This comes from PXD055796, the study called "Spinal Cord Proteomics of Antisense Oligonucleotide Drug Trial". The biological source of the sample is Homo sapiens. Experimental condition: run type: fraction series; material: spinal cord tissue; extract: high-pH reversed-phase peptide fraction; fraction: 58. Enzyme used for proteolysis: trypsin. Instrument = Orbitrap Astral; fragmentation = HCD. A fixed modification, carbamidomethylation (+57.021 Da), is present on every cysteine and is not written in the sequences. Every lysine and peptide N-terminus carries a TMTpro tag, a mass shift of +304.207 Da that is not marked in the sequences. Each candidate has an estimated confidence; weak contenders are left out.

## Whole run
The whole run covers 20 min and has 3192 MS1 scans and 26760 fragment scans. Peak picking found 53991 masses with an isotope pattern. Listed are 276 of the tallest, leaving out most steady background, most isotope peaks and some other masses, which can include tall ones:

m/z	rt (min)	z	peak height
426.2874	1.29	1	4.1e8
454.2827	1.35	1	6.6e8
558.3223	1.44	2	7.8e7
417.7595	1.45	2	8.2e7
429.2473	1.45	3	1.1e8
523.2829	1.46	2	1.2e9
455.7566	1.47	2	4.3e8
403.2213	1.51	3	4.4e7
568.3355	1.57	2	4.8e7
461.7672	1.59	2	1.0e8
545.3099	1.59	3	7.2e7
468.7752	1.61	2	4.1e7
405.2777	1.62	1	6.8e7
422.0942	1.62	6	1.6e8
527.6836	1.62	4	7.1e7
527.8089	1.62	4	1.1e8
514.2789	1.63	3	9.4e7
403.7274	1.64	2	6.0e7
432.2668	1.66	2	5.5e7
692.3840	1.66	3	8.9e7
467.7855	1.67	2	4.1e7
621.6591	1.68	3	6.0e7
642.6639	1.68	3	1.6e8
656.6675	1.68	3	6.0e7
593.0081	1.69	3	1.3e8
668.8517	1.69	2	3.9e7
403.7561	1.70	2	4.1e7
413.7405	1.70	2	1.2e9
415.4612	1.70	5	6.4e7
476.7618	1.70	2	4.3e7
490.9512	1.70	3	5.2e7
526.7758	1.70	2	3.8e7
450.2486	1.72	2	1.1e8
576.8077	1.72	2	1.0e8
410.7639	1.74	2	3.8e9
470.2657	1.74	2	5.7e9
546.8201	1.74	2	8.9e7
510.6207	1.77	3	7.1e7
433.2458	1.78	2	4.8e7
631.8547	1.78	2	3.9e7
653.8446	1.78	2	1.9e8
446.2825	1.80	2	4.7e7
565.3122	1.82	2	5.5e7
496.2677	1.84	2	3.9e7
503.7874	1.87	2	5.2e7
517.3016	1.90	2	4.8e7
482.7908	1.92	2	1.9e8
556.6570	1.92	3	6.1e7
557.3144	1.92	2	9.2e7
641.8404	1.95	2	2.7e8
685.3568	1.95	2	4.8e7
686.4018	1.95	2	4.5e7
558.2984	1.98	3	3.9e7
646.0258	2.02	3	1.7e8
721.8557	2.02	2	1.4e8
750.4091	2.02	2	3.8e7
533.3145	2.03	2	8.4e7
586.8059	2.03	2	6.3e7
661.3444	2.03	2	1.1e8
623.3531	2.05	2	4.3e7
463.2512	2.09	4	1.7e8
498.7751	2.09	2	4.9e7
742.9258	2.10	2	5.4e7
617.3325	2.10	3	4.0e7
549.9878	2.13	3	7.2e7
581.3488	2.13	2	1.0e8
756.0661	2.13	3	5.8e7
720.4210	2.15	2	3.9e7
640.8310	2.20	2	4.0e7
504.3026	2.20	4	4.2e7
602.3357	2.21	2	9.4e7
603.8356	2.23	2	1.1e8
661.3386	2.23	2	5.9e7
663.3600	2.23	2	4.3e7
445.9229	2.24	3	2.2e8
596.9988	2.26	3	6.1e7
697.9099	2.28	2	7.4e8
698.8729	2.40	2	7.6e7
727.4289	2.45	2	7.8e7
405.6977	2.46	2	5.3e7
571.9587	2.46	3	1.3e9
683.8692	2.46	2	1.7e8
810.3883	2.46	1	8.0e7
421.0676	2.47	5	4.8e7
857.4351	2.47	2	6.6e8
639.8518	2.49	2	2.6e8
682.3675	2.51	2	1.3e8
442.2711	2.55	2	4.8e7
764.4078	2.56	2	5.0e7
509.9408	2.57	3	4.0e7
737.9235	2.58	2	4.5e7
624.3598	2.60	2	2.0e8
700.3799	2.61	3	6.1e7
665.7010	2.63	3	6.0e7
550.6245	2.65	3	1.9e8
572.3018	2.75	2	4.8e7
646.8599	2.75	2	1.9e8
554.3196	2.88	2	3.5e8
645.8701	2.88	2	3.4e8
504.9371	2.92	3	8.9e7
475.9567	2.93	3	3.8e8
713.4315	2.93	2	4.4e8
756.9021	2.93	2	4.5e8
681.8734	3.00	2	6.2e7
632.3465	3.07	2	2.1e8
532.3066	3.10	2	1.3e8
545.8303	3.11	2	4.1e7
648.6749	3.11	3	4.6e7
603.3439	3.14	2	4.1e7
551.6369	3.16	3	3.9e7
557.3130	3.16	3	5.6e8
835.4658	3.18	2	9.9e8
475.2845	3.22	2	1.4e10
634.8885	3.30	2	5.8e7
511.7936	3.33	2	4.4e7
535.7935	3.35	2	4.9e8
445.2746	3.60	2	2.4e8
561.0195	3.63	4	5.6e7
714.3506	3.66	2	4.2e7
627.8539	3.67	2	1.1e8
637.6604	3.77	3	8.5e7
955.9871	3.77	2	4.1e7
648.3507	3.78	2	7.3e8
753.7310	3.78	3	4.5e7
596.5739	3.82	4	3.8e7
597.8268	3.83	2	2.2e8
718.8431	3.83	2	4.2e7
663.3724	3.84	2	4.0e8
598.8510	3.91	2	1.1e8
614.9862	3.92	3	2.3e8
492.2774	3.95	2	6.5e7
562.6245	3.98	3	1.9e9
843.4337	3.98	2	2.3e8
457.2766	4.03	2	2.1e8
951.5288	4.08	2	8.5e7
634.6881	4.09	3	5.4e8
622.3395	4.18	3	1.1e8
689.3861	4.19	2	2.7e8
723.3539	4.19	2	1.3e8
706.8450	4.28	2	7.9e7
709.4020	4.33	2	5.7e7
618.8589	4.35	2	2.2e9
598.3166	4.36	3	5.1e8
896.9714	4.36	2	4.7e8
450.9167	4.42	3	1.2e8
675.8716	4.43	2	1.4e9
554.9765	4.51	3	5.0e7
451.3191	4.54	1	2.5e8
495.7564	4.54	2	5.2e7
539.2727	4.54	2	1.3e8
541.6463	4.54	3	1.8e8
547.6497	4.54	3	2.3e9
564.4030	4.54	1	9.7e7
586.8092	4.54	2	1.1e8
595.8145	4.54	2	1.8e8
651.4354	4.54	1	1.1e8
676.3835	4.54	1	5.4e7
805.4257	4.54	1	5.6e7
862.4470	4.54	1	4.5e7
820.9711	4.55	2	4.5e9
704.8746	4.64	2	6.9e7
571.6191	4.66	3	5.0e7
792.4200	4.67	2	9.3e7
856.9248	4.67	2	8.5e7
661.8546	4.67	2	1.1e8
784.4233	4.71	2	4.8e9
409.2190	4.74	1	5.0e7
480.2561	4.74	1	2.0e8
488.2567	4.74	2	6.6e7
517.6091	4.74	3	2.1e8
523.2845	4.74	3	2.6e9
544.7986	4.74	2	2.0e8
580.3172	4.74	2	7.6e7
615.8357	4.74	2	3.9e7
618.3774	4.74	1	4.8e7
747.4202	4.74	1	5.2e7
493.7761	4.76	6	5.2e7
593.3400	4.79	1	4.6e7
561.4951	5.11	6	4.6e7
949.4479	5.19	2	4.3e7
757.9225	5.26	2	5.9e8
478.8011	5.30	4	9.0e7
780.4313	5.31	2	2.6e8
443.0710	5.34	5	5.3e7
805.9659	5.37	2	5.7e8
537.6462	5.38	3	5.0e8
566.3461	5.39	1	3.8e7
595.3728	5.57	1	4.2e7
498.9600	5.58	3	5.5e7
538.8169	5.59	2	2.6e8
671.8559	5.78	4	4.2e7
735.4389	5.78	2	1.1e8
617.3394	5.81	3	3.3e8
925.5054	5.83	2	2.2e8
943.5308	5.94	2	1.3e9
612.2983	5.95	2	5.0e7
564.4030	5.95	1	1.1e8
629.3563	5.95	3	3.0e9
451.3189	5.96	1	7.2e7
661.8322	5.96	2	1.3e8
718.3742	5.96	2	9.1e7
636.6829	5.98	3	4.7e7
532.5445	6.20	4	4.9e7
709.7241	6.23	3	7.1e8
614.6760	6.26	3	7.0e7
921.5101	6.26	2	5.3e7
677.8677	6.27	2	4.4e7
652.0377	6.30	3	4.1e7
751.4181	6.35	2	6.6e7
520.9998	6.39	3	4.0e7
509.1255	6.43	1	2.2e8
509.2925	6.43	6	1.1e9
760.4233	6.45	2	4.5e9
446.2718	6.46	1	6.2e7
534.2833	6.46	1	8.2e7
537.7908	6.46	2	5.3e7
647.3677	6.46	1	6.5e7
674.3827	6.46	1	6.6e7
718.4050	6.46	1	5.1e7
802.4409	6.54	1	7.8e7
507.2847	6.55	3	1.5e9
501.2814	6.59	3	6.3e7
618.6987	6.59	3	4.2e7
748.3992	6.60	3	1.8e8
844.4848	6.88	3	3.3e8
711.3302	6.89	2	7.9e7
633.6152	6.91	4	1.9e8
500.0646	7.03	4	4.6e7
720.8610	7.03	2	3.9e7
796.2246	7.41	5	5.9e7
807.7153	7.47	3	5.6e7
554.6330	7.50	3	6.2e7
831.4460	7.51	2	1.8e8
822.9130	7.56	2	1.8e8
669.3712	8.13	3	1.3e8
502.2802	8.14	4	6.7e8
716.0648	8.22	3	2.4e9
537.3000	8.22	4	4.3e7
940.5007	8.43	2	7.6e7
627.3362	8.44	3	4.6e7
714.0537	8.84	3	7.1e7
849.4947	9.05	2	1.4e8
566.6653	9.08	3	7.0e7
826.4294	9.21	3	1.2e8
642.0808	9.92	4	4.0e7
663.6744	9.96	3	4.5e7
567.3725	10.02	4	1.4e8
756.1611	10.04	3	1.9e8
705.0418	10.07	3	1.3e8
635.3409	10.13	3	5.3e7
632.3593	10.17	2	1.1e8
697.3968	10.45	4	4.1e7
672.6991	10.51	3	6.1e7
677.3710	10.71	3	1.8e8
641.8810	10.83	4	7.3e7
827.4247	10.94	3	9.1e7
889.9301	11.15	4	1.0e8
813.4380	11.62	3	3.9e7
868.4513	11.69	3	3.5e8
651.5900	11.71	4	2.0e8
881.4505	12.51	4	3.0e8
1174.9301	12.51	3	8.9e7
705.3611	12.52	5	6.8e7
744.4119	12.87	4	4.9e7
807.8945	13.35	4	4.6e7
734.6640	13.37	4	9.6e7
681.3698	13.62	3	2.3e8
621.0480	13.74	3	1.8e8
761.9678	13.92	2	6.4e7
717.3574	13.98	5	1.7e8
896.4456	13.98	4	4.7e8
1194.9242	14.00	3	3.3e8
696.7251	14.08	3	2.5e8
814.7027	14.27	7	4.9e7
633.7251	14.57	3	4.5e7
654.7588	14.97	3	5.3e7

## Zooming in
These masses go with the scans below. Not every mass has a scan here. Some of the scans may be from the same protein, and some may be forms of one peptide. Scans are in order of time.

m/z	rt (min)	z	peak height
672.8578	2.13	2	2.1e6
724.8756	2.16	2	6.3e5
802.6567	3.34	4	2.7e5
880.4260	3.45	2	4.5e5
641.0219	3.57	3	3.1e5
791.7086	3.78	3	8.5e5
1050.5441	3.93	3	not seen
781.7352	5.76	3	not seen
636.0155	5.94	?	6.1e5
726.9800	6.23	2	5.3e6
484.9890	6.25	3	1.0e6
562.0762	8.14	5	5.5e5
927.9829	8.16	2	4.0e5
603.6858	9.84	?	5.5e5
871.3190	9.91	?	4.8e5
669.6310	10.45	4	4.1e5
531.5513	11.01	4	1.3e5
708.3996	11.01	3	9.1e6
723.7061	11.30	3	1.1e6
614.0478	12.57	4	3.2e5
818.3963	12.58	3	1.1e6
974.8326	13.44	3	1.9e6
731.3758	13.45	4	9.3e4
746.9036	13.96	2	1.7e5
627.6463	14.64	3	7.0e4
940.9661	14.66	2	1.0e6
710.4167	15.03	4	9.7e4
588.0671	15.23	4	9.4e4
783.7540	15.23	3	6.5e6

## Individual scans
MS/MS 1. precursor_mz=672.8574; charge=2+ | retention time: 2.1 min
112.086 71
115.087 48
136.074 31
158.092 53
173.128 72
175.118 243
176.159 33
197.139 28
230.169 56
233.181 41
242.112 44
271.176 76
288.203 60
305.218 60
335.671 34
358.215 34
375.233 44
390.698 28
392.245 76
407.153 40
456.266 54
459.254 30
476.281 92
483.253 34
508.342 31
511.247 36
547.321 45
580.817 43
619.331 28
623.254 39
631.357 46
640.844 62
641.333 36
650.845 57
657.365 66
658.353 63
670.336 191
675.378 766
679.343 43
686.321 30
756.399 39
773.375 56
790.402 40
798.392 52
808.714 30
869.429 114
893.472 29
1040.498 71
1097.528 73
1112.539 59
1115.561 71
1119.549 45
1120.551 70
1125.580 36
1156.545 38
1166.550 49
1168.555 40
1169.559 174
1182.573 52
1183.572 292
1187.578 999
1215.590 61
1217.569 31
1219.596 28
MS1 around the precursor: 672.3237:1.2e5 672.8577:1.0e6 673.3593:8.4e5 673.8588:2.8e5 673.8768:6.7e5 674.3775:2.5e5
Peak annotations: y1+ +R (175.118) | y2+ +L (288.203) | y3+ +S (375.233) | y4+ +T (476.281) | y5+ +A (547.321) | y6+ +Q (675.378) | y7+ +D (790.402) | b1+ +S (392.245) | b3+ +YD (670.336) | b4+ +Q (798.392) | b5+ +A (869.429) | y1-NH3+ (158.092) | y2-NH3+ (271.176) | y4-NH3+ (459.254) | y6-H2O+ (657.365) | y6-NH3+ (658.353) | y7-NH3+ (773.375) | internal YDQ (407.153) | imm R-NH3 (112.086) | imm Y (136.074)
Possible peptides:
#1 SYDQATSLR (secure)
Protein: Carbonic anhydrase 2 (CA2, P00918)

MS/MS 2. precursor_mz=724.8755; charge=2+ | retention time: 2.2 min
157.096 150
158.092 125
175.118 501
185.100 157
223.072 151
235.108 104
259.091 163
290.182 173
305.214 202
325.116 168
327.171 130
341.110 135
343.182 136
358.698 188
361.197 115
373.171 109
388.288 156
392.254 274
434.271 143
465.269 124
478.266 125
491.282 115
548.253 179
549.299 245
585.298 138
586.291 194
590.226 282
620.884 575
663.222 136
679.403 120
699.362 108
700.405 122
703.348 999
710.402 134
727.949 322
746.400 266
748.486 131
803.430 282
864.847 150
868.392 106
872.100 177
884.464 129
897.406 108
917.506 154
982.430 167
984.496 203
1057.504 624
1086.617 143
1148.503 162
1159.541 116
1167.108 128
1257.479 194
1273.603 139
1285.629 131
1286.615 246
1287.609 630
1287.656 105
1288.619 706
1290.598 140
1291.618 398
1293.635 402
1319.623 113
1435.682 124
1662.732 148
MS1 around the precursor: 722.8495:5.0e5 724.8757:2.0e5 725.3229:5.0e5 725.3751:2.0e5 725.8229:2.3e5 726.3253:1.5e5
Peak annotations: y1+ +R (175.118) | y6+ (703.348) | y9+ +PQE (1057.504) | b1+ +S (392.254) | b4+ +PQE (746.400) | b5+ +G (803.430) | y1-NH3+ (158.092) | b7-NH3+ (984.496) | tag ion (305.214)
Possible peptides:
#1 SPQEGPTWSR (probable)
Protein: Centrosomal protein of 170 kDa protein B (CEP170B, Q9Y4F5)

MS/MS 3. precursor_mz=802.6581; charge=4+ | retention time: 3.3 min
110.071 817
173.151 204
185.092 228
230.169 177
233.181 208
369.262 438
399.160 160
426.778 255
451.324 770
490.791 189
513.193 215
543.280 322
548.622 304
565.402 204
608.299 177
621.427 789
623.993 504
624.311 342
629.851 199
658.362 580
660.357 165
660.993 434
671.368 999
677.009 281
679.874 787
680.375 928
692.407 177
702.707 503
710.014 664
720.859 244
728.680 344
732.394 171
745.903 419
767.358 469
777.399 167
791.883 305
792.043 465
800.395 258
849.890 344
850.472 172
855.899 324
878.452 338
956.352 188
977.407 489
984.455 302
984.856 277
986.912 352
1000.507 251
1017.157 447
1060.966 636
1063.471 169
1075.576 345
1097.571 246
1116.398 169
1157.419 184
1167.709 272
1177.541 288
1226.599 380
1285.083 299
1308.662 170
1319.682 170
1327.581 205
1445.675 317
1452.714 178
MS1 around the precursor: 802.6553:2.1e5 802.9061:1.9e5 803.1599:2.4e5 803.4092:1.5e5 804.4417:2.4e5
Peak annotations: nothing assigned
Possible peptides: unassigned

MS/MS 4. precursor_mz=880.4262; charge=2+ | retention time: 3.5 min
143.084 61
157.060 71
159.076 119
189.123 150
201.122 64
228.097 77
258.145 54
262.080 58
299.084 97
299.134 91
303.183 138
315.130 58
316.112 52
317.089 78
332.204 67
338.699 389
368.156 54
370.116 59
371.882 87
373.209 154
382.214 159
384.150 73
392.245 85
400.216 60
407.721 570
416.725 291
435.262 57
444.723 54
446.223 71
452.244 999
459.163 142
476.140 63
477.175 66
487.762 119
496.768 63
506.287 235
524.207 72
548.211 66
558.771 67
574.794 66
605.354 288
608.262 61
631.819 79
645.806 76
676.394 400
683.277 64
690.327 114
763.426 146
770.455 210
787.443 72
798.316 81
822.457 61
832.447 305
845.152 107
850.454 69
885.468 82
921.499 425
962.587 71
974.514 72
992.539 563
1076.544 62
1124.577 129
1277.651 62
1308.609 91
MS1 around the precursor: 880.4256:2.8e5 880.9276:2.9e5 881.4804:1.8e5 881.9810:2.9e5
Peak annotations: y2+ +LG (189.123) | b1+ +S (392.245) | b2+ +N (506.287) | b3+ +V (605.354) | b4+ +A (676.394) | b5+ +S (763.426) | b6+ +S (850.454) | b7+ +A (921.499) | b8+ +A (992.539) | y3-H2O+ (258.145) | b6-H2O+ (832.447) | b8-H2O+ (974.514) | b11-H2O+ (1308.609) | a6+ (822.457)
Possible peptides:
#1 SNVASSAACSSASSLG (secure)
Protein: Alpha-internexin (INA, Q16352)

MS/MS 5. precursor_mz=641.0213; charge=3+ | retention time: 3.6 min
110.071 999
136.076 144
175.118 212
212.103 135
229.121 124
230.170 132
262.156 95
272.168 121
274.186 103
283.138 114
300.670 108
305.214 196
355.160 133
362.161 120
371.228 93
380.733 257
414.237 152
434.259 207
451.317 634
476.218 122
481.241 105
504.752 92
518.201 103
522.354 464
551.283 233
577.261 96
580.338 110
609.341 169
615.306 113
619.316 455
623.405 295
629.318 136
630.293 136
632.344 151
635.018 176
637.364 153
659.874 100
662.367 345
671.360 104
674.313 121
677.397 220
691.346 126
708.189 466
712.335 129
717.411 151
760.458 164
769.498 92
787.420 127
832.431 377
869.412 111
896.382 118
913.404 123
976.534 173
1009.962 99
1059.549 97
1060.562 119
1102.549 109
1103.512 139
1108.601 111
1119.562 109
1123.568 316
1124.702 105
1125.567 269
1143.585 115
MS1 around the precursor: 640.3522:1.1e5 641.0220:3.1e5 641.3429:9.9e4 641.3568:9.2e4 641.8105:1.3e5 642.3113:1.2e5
Peak annotations: y1+ +K (451.317) | y2+ +A (522.354) | y3+ +T (623.405) | y4+ +H (760.458) | y4++ (380.733) | y6+ +DT (976.534) | b1+ +Q(+0.98) (434.259) | b4+ +SPV (717.411) | b5+ +D (832.431) | b8-H2O+ (1143.585) | b10-H2O++ (691.346) | parent-H2O+++ (635.018) | imm H (110.071) | tag ion (305.214)
Possible peptides:
#1 Q(+0.98)SPVDIDTHTAK (secure)
Protein: Carbonic anhydrase 2 (CA2, P00918)

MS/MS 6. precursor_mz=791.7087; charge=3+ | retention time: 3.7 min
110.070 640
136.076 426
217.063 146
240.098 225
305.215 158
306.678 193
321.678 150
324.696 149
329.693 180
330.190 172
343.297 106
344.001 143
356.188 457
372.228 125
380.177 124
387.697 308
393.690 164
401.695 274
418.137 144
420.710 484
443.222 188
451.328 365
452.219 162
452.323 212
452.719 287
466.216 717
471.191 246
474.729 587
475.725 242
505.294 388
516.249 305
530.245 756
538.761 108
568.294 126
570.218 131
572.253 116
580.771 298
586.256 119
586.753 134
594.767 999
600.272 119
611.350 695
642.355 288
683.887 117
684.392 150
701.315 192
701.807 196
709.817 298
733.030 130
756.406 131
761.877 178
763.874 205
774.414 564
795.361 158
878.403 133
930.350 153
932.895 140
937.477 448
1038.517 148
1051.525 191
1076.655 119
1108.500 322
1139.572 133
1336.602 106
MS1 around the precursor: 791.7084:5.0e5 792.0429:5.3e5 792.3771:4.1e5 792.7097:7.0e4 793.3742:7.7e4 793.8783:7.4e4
Peak annotations: y2+ +CK (611.350) | y3+ +Y (774.414) | y4+ +Y (937.477) | y5+ +T (1038.517) | b2+ +AE (505.294) | b3+ +H (642.355) | b3++ (321.678) | b4++ +C (401.695) | b5++ +E (466.216) | b6++ +Q (530.245) | b7++ +E (594.767) | y3-H2O+ (756.406) | b7-NH3++ (586.256) | b9-H2O++ (709.817) | internal CEQ (418.137) | imm H (110.070) | imm Y (136.076) | tag ion (305.215) | b7-NH3++ isotope (586.753)
Possible peptides:
#1 AEHCEQEFTYYCK (secure)
Protein: Contactin-associated protein-like 4 (CNTNAP4, Q9C0A0)

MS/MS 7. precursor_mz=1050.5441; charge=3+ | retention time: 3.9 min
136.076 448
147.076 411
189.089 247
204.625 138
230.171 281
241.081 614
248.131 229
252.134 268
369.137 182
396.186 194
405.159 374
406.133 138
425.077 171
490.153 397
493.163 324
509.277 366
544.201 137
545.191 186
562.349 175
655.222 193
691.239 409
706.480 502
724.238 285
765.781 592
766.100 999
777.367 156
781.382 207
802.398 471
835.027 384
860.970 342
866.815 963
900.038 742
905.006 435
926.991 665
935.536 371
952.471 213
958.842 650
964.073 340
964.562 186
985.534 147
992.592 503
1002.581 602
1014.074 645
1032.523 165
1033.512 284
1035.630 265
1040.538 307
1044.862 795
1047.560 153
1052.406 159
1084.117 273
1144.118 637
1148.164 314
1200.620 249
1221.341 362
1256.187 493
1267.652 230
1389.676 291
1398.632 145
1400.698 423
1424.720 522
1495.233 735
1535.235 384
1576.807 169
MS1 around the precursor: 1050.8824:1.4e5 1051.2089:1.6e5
Peak annotations: y1+ +Q (147.076) | y3+ +EE (405.159) | y9+ (1052.406) | b4++ (706.480) | b7++ +EEE (900.038) | b8++ +E (964.562) | y6-NH3+ (691.239) | b11-H2O++ (1084.117) | b12-H2O++ (1148.164) | b14-H2O++ (1256.187) | parent-NH3+++ (1044.862)
Possible peptides:
#1 KLEKEEEEGISQESSEEEQ (favoured)
Protein: High mobility group protein HMG-I/HMG-Y (HMGA1, P17096), if the peptide is right

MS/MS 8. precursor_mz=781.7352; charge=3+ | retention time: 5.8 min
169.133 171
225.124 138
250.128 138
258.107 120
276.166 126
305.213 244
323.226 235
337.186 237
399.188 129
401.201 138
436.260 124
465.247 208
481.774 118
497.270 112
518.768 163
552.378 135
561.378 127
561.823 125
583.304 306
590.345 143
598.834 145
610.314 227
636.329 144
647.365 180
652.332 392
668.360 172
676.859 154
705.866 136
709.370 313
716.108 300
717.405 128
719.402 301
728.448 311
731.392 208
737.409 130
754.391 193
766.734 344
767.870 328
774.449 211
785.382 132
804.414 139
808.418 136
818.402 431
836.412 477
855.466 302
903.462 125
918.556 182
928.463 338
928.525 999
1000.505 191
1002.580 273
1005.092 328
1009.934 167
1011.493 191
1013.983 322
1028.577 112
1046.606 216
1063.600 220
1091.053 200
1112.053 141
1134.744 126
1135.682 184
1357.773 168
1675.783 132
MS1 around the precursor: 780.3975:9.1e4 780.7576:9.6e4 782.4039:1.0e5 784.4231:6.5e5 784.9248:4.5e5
Peak annotations: y8+ (774.449) | y10+ +PG (928.525) | y15++ (705.866) | y16++ +P (754.391) | b3+ +EMS (652.332) | b5+ +PS (836.412) | b5-H2O+ (818.402) | a5+ (808.418) | internal PPAA (337.186) | internal PPAAQ (465.247) | internal PGGTAL (497.270) | tag ion (305.213)
Possible peptides:
#1 EMSPSPPAAQDPGGTALVSAR (probable)
Protein: Centrosomal protein of 170 kDa protein B (CEP170B, Q9Y4F5)

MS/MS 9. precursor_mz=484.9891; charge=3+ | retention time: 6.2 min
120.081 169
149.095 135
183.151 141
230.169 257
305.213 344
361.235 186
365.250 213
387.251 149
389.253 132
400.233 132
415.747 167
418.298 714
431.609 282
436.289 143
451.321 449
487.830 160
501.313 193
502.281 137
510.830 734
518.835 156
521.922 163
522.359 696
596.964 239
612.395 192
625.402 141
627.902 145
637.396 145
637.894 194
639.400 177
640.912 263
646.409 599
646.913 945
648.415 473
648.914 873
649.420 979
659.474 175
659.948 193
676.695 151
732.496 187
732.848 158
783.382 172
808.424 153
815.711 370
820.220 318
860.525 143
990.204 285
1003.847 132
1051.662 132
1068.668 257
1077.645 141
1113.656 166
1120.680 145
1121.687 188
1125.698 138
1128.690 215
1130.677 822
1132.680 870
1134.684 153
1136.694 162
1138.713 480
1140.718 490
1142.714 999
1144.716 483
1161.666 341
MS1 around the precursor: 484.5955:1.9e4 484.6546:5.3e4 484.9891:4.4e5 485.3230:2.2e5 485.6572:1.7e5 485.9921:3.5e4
Peak annotations: y1+ +K (451.321) | y2+ +A (522.359) | y4+ +PL (732.496) | b1+ +L (418.298) | b3++ +FR (361.235) | y5-NH3++ (436.289) | imm F (120.081) | tag ion (305.213)
Possible peptides:
#1 LFRPLAK (probable)
Protein: Ceramide synthase 1 (CERS1, P27544)

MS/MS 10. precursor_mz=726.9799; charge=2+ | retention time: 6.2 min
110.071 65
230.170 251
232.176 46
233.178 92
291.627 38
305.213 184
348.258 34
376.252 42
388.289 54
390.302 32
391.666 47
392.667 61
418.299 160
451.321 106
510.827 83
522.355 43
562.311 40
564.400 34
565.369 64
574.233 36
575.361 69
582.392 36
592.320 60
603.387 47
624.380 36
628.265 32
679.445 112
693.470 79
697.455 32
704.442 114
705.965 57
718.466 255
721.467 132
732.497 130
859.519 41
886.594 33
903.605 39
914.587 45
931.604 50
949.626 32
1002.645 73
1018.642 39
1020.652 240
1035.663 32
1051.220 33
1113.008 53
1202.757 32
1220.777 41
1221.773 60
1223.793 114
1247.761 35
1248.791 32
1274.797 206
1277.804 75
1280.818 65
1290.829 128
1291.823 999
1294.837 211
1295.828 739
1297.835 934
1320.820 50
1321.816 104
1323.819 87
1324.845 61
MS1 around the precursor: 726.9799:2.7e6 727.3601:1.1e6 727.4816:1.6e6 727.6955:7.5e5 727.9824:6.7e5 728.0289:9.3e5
The same neutral mass as scan 9, at another charge and at about the same time. Shared peaks include that scan's b1+, y1+, y2+ and y4+.
Peak annotations: y1+ +K (451.321) | y2+ +A (522.355) | y4+ +PL (732.497) | y6+ +FR (1035.663) | b1+ +L (418.299) | b2+ +F (565.369) | b3+ +R (721.467) | b5+ +PL (931.604) | b6+ +A (1002.645) | y6-NH3+ (1018.642) | b3-NH3+ (704.442) | b5-NH3+ (914.587) | a1+ (390.302) | a3+ (693.470) | a5+ (903.605) | parent-NH3++ (718.466) | tag ion (305.213)
Possible peptides:
#1 LFRPLAK (secure)
Protein: Ceramide synthase 1 (CERS1, P27544)

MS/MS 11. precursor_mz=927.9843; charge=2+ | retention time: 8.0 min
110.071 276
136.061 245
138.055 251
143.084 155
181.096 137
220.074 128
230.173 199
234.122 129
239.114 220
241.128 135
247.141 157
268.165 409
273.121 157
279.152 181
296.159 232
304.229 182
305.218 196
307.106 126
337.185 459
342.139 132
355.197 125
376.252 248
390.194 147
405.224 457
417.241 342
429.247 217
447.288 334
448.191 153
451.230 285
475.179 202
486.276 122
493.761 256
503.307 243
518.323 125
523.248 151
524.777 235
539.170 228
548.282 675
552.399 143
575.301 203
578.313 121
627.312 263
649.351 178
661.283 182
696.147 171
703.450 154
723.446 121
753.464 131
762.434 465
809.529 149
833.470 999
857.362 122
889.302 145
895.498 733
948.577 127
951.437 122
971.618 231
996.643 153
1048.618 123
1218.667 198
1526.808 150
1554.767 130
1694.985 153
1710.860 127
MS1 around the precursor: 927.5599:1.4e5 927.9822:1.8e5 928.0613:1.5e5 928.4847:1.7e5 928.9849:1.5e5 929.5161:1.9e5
Peak annotations: y4+ (451.230) | y5+ +P (548.282) | b1+ +A (376.252) | b2+ +A (447.288) | b4+ +SD (649.351) | b5+ +I (762.434) | b6+ +A (833.470) | internal PPT (296.159) | imm H (110.071)
Possible peptides:
#1 AASDIAMTELPPTHP (secure)
Protein: 14-3-3 protein epsilon (YWHAE, P62258)

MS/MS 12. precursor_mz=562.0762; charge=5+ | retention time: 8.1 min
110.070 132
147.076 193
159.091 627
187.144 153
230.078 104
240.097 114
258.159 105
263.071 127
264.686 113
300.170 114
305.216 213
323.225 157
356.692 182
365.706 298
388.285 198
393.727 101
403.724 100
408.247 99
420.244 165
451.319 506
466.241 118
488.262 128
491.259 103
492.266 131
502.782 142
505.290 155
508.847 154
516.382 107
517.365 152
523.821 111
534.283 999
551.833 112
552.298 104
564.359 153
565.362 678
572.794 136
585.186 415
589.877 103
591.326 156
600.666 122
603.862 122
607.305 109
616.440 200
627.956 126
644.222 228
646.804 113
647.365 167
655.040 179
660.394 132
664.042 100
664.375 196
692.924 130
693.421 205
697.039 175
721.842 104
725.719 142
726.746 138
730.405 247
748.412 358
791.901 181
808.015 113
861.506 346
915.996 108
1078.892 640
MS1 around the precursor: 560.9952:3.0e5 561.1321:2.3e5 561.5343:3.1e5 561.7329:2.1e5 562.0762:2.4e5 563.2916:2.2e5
Peak annotations: y1+ +K (451.319) | y2+ +N (565.362) | y3+ +Q (693.421) | b1+ +D (420.244) | b2+ +N (534.283) | b3+ +L (647.365) | b4+ +T (748.412) | b5+ +L (861.506) | b4-H2O+ (730.405) | internal GDG (230.078) | imm W (159.091) | tag ion (305.216)
Possible peptides:
#1 DNLTLWTSDM(+15.99)QGDGEEQNK as its M+1 isotope (probable)
Protein: 14-3-3 protein epsilon (YWHAE, P62258)

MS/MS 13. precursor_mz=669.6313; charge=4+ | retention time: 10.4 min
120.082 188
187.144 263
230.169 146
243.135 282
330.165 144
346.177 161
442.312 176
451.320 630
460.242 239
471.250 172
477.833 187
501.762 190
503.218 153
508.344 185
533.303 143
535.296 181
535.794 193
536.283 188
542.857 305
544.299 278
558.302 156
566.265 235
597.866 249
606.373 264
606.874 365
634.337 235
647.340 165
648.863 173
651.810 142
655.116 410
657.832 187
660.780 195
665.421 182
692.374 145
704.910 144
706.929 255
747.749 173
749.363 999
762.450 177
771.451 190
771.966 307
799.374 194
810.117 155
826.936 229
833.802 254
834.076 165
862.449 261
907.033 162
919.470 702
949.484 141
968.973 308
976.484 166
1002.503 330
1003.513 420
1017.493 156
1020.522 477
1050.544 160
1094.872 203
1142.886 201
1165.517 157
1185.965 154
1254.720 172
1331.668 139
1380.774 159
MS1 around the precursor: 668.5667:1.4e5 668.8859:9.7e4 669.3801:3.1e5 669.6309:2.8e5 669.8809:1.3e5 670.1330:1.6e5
Peak annotations: y1+ +K (451.320) | y2++ +K (442.312) | y3++ +A (477.833) | y5++ +EE (606.874) | y7++ +SL (706.929) | y8++ +E (771.451) | y11++ +GTI (907.033) | b3+ +VDD (634.337) | b4+ +D (749.363) | b5+ +L (862.449) | b6+ +G (919.470) | b7+ +T (1020.522) | y5-H2O++ (597.866) | y8-H2O++ (762.450) | b7-H2O+ (1002.503) | b10-H2O+ (1331.668) | internal IES (330.165) | b7-H2O+ isotope (1003.513)
Possible peptides:
#1 VDDDLGTIESLEEAKK as its M+1 isotope (secure)
Protein: Myosin-10 (MYH10, P35580)

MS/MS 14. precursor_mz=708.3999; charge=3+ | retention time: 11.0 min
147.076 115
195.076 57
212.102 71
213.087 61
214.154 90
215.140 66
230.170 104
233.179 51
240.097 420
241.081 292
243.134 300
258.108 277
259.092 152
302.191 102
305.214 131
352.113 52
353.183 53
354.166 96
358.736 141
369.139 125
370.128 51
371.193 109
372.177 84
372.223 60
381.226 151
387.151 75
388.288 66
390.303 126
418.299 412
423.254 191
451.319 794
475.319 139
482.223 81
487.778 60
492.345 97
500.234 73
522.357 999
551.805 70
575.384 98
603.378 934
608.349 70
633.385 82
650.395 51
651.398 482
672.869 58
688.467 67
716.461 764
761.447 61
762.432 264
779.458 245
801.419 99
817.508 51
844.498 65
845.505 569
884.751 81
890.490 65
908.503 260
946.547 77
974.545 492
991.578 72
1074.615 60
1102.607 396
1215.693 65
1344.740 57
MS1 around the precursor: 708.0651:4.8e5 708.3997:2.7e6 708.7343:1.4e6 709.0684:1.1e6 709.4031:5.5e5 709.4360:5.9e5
Peak annotations: y1+ +K (451.319) | y2+ +A (522.357) | y3+ +E (651.398) | y4+ +Q (779.458) | y5+ +E (908.503) | b1+ +I (418.299) | b2+ +G (475.319) | b3+ +Q (603.378) | b4+ +L (716.461) | b5+ +E (845.505) | b6+ +E (974.545) | b7+ +Q (1102.607) | b8+ +L (1215.693) | b9+ +E (1344.740) | y3-H2O+ (633.385) | y4-H2O+ (761.447) | y4-NH3+ (762.432) | y4-H2O++ (381.226) | y5-H2O+ (890.490) | a1+ (390.303) | a3+ (575.384) | a4+ (688.467) | a5+ (817.508) | a6+ (946.547) | a7+ (1074.615) | internal LE-CO (215.140) | internal EQ-H2O (240.097) | internal EE-H2O (241.081) | internal LE (243.134) | internal EQ (258.108) | internal EE (259.092) | internal QLE-H2O (353.183) | internal LEE-H2O (354.166) | internal EEQ-H2O (369.139) | internal QLE (371.193) | internal LEE (372.177) | internal EEQ (387.151) | internal QLEE (500.234) | tag ion (305.214)
Possible peptides:
#1 IGQLEEQLEQEAK (secure)
Protein: Myosin-10 (MYH10, P35580)

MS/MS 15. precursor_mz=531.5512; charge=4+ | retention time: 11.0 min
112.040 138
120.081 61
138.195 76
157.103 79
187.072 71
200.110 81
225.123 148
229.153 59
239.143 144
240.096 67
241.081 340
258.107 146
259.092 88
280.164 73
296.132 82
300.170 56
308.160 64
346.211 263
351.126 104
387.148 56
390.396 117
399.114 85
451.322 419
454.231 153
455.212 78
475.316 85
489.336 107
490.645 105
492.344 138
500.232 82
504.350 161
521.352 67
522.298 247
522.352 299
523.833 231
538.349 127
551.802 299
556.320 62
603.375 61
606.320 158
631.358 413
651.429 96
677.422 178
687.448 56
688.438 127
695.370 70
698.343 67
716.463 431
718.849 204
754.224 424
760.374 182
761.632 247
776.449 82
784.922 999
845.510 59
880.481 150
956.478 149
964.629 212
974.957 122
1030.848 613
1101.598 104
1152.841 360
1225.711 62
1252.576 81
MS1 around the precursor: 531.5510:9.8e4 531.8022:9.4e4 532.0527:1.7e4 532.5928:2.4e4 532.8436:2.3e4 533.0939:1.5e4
Same neutral mass as scan 14, at another charge and at about the same time. Shared peaks include scan 14's b2+, b3+, b4+, b5+, y1+ and y2+.
Peak annotations: y1+ +K (451.322) | y2+ +A (522.352) | b2+ +IG (475.316) | b3+ +Q (603.375) | b4+ +L (716.463) | b5+ +E (845.510) | y9-H2O++ (695.370)
Possible peptides:
#1 IGQLEEQLEQEAK (probable)
Protein: Myosin-10 (MYH10, P35580)

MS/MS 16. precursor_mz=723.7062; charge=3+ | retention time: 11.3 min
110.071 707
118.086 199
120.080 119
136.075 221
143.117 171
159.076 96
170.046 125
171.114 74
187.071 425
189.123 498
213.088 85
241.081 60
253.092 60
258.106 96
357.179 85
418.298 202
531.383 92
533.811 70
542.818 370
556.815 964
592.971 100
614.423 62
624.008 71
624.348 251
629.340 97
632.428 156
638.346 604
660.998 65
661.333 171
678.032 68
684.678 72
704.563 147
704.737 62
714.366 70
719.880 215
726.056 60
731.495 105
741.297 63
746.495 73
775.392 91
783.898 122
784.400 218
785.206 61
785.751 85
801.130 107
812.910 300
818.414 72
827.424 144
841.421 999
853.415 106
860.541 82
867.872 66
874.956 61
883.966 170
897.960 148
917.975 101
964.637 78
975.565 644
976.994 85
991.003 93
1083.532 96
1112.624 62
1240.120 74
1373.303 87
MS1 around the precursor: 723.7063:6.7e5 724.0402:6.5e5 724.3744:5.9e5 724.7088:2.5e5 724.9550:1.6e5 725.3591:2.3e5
Peak annotations: y1+ +V (118.086) | y2+ +A (189.123) | b1+ +I (418.298) | b2+ +L (531.383) | b3+ +T (632.428) | b4+ +V (731.495) | b5+ +E (860.541) | b6+ +D (975.565) | b7+ +H (1112.624) | b7++ (556.815) | b8++ +Y (638.346) | b9++ +Y (719.880) | b10++ +E (784.400) | b11++ +G (812.910) | b12++ +G (841.421) | b13++ +I (897.960) | b15++ +GE (991.003) | y2-H2O+ (171.114) | y4-H2O+ (357.179) | b3-H2O+ (614.423) | b8-H2O++ (629.340) | b10-H2O++ (775.392) | internal EG-CO (159.076) | internal EG (187.071) | internal DH (253.092) | internal GEA (258.106) | imm H (110.071) | imm Y (136.075)
Possible peptides:
#1 ILTVEDHYYEGGIGEAV (secure)
Protein: Transketolase (TKT, P29401)

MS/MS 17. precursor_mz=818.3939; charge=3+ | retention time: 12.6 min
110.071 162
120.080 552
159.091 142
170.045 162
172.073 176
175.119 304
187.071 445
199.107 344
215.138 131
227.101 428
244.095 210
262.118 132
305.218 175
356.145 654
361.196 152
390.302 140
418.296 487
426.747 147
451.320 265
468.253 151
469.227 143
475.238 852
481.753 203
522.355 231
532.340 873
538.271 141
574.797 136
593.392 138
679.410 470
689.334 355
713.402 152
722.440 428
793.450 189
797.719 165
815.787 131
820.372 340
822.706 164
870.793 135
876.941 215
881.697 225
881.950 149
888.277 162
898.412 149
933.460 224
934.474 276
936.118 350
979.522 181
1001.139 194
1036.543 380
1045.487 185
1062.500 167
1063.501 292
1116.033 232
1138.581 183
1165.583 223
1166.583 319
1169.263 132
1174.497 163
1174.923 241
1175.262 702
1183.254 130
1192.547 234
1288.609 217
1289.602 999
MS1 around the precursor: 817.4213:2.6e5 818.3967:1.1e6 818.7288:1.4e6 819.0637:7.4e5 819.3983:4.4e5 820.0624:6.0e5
Peak annotations: y1+ +R (175.119) | y2+ +W (361.196) | y3+ +N (475.238) | y5+ +VD (689.334) | y6+ +M (820.372) | y7+ +L (933.460) | y8+ +E (1062.500) | y10+ +PE (1288.609) | b1+ +L (418.296) | b2+ +N (532.340) | b3+ +F (679.410) | b4+ +N (793.450) | b6+ +GE (979.522) | b7+ +G (1036.543) | b8+ +E (1165.583) | y8-NH3+ (1045.487) | y9-NH3+ (1174.497) | a1+ (390.302) | internal EPE (356.145) | internal PEEL (469.227) | imm F (120.080) | imm W (159.091) | b8+ isotope (1166.583)
Possible peptides:
#1 LNFNGEGEPEELMVDNWR (secure)
Protein: Carbonic anhydrase 2 (CA2, P00918)

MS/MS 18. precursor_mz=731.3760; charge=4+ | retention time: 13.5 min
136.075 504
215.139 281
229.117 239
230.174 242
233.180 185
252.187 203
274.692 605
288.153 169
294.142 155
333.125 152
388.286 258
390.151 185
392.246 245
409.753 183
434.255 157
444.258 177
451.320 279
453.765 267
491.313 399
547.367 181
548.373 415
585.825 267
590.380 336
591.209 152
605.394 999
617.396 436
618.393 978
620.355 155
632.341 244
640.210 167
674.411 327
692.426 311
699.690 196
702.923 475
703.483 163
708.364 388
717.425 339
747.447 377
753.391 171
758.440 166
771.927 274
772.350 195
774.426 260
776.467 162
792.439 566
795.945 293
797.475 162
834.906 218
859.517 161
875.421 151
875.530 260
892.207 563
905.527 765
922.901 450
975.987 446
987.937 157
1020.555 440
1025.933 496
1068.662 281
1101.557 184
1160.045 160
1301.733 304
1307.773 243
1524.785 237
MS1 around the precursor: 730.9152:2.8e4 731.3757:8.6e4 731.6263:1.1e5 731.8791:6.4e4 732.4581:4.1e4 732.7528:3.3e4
Peak annotations: y1+ +K (451.320) | y2+ +P (548.373) | y2++ (274.692) | y3+ +G (605.394) | y4+ +S (692.426) | b1+ +S (392.246) | b2+ +V (491.313) | b3+ +V (590.380) | b5+ +DS (792.439) | b6+ +L (905.527) | b7+ +D (1020.555) | y4-H2O+ (674.411) | b5-H2O+ (774.426) | imm Y (136.075)
Possible peptides:
#1 SVVDSLDIESMTIEDEYSGPK (secure)
Protein: Serine/threonine-protein phosphatase 5 (PPP5C, P53041)

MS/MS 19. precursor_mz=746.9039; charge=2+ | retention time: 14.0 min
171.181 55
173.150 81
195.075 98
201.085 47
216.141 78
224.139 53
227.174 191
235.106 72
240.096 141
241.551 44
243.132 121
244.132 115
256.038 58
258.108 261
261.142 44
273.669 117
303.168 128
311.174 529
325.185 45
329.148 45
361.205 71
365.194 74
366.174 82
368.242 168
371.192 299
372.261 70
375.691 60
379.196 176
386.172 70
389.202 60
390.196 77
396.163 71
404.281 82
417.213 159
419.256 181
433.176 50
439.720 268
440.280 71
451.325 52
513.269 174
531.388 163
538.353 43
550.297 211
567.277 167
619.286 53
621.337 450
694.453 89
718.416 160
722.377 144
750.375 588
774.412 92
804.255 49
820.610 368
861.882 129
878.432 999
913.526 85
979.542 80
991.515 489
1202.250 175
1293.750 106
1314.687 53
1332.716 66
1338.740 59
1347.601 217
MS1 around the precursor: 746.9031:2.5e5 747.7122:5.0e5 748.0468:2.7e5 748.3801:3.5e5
Peak annotations: y2+ +EI (261.142) | y3+ +Q (389.202) | b1+ +N (419.256) | b2+ +M (550.297) | b3+ +A (621.337) | b4+ +E (750.375) | b5+ +Q (878.432) | b6+ +I (991.515) | y2-H2O+ (243.132) | y3-H2O+ (371.192) | a4+ (722.377)
Possible peptides:
#1 NMAEQIIQEI (secure)
Protein: Transketolase (TKT, P29401)

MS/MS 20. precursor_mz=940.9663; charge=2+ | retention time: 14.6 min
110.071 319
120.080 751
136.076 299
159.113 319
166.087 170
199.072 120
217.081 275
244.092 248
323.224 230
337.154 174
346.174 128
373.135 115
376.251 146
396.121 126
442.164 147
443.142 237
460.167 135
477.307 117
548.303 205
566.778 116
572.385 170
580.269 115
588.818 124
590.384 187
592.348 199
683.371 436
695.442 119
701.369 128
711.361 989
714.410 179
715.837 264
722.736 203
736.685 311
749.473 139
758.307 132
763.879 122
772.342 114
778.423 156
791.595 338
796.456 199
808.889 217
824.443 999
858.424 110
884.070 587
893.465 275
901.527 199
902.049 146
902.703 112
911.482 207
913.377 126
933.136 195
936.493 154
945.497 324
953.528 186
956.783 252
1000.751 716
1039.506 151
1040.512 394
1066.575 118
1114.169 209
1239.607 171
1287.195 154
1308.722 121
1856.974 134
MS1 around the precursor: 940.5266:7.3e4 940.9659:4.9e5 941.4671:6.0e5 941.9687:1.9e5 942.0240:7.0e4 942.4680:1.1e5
Peak annotations: y1+ +F (166.087) | b2+ +EN (548.303) | b3+ +Y (711.361) | b4+ +L (824.443) | b5+ +S (911.482) | b6+ +E (1040.512) | b5-H2O+ (893.465) | a3+ (683.371) | a4+ (796.456) | internal EQD (373.135) | internal SEQD (460.167) | imm F (120.080) | imm Y (136.076)
Possible peptides:
#1 ENYLSEQDFVSVF (secure)
Protein: Advillin (AVIL, O75366)

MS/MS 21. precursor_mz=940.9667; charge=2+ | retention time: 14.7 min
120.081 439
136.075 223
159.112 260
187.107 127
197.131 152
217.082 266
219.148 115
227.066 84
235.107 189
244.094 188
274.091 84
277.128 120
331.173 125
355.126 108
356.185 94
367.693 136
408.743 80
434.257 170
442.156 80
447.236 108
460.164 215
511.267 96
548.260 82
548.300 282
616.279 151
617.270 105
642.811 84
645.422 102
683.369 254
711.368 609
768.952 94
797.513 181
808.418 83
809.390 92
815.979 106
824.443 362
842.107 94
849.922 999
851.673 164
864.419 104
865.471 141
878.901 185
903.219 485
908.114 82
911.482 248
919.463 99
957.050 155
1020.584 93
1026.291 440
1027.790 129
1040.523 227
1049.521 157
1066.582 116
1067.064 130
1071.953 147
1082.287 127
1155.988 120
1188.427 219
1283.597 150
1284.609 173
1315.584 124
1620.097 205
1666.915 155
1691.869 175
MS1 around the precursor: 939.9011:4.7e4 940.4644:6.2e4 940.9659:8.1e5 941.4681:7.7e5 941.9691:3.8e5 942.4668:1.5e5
The same precursor as scan 20 and at about the same time. Shared peaks include that scan's b2+, b3+, b4+, b5+ and b6+.
Peak annotations: b1+ +E (434.257) | b2+ +N (548.300) | b3+ +Y (711.368) | b4+ +L (824.443) | b5+ +S (911.482) | b6+ +E (1040.523) | b8+ +QD (1283.597) | a3+ (683.369) | internal SEQD (460.164) | imm F (120.081) | imm Y (136.075) | b8+ isotope (1284.609)
Possible peptides:
#1 ENYLSEQDFVSVF (secure)
Protein: Advillin (AVIL, O75366)

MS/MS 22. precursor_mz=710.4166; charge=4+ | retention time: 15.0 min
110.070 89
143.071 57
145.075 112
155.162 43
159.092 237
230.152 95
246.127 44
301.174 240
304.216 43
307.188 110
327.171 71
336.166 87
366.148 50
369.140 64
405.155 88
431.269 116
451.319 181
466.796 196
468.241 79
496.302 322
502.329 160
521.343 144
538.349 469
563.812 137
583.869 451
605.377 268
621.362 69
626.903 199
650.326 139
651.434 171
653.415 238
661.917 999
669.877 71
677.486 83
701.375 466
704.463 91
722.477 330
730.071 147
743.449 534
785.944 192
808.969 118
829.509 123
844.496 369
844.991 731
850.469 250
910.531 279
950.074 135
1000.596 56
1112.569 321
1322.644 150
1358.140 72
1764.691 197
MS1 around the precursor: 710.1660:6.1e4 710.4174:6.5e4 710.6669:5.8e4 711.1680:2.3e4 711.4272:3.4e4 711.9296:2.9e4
Peak annotations: y1+ +K (451.319) | y2+ +S (538.349) | y3+ +L (651.434) | y4+ +A (722.477) | y12++ (850.469) | b7++ (605.377) | b8++ +L (661.917) | b9++ +Y (743.449) | b10++ +M (808.969) | b11++ +A (844.496) | y4-H2O+ (704.463) | b8-NH3++ (653.415) | internal YMA (366.148) | imm W (159.092) | b11++ isotope (844.991)
Possible peptides:
#1 KGAVSSALYMAWLEALSK as its M+1 isotope (secure)
Protein: Solute carrier family 12 member 2 (SLC12A2, P55011)

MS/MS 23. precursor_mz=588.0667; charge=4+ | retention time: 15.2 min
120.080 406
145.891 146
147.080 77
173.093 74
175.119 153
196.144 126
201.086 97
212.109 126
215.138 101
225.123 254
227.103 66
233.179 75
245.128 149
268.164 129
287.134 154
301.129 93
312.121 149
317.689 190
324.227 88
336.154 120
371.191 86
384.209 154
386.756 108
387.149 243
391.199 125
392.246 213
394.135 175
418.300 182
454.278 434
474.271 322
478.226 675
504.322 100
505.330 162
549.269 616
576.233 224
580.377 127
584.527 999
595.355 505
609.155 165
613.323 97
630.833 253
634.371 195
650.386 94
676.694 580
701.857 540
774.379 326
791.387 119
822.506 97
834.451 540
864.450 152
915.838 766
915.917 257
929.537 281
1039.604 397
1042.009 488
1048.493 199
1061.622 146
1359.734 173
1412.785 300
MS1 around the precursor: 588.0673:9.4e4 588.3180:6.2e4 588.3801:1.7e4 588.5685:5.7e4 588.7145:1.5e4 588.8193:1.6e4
Peak annotations: y1+ +R (175.119) | y4+ +SSE (478.226) | y7+ +ELA (791.387) | y9+ +QE (1048.493) | y12++ +LQL (701.857) | b1+ +S (392.246) | b2+ +L (505.330) | b3+ +E (634.371) | b5+ +AE (834.451) | y2-NH3+ (287.134) | b10-NH3+ (1412.785) | internal LQE (371.191) | internal QEE (387.149)
Possible peptides:
#1 SLEAEILQLQEELASSER (secure)
Protein: Myosin-10 (MYH10, P35580)

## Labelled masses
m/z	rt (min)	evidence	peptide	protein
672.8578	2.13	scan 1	SYDQATSLR	CA2
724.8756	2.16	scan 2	SPQEGPTWSR	CEP170B
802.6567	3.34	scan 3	unassigned	-
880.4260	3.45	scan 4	SNVASSAACSSASSLG	INA
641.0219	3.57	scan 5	Q(+0.98)SPVDIDTHTAK	CA2
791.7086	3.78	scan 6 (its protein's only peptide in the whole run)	AEHCEQEFTYYCK	CNTNAP4 (rests on one peptide)
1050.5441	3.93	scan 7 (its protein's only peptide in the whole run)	KLEKEEEEGISQESSEEEQ (uncertain)	HMGA1, if the peptide is right (rests on one peptide)
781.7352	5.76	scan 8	EMSPSPPAAQDPGGTALVSAR	CEP170B
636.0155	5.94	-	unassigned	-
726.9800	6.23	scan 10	LFRPLAK	CERS1
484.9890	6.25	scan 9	LFRPLAK	CERS1
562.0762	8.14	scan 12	DNLTLWTSDM(+15.99)QGDGEEQNK as its M+1 isotope	YWHAE
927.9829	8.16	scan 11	AASDIAMTELPPTHP	YWHAE
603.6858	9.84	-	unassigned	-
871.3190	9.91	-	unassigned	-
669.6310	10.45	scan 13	VDDDLGTIESLEEAKK as its M+1 isotope	MYH10
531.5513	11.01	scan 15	IGQLEEQLEQEAK	MYH10
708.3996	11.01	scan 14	IGQLEEQLEQEAK	MYH10
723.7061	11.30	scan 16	ILTVEDHYYEGGIGEAV	TKT
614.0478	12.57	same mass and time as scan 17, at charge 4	LNFNGEGEPEELMVDNWR	CA2
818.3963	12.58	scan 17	LNFNGEGEPEELMVDNWR	CA2
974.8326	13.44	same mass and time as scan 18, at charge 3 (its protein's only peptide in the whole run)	SVVDSLDIESMTIEDEYSGPK	PPP5C (rests on one peptide)
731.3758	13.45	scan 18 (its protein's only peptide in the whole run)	SVVDSLDIESMTIEDEYSGPK	PPP5C (rests on one peptide)
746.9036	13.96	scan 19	NMAEQIIQEI	TKT
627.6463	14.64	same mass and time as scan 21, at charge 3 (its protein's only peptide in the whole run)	ENYLSEQDFVSVF	AVIL (rests on one peptide)
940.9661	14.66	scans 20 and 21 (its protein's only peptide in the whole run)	ENYLSEQDFVSVF	AVIL (rests on one peptide)
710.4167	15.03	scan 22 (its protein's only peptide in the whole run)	KGAVSSALYMAWLEALSK as its M+1 isotope	SLC12A2 (rests on one peptide)
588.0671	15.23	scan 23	SLEAEILQLQEELASSER	MYH10
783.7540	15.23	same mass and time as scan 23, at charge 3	SLEAEILQLQEELASSER	MYH10

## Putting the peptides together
- Scans 1, 5 and 17: 3 peptides of Carbonic anhydrase 2 (CA2, P00918). These scans cover residues 28-39, 50-58 and 228-245 of its 260 residues.
- Scans 2 and 8: 2 peptides of Centrosomal protein of 170 kDa protein B (CEP170B, Q9Y4F5). These scans cover residues 772-781 and 984-1004 of its 1589 residues.
- Scans 11 and 12: 2 peptides of 14-3-3 protein epsilon (YWHAE, P62258). These scans cover residues 154-168 and 226-244 of its 255 residues.
- Scans 13, 14, 15 and 23: 3 peptides of Myosin-10 (MYH10, P35580). These scans cover residues 1380-1395, 1684-1701 and 1823-1835 of its 1976 residues.
- Scans 16 and 19: 2 peptides of Transketolase (TKT, P29401). These scans cover residues 265-274 and 556-572 of its 623 residues.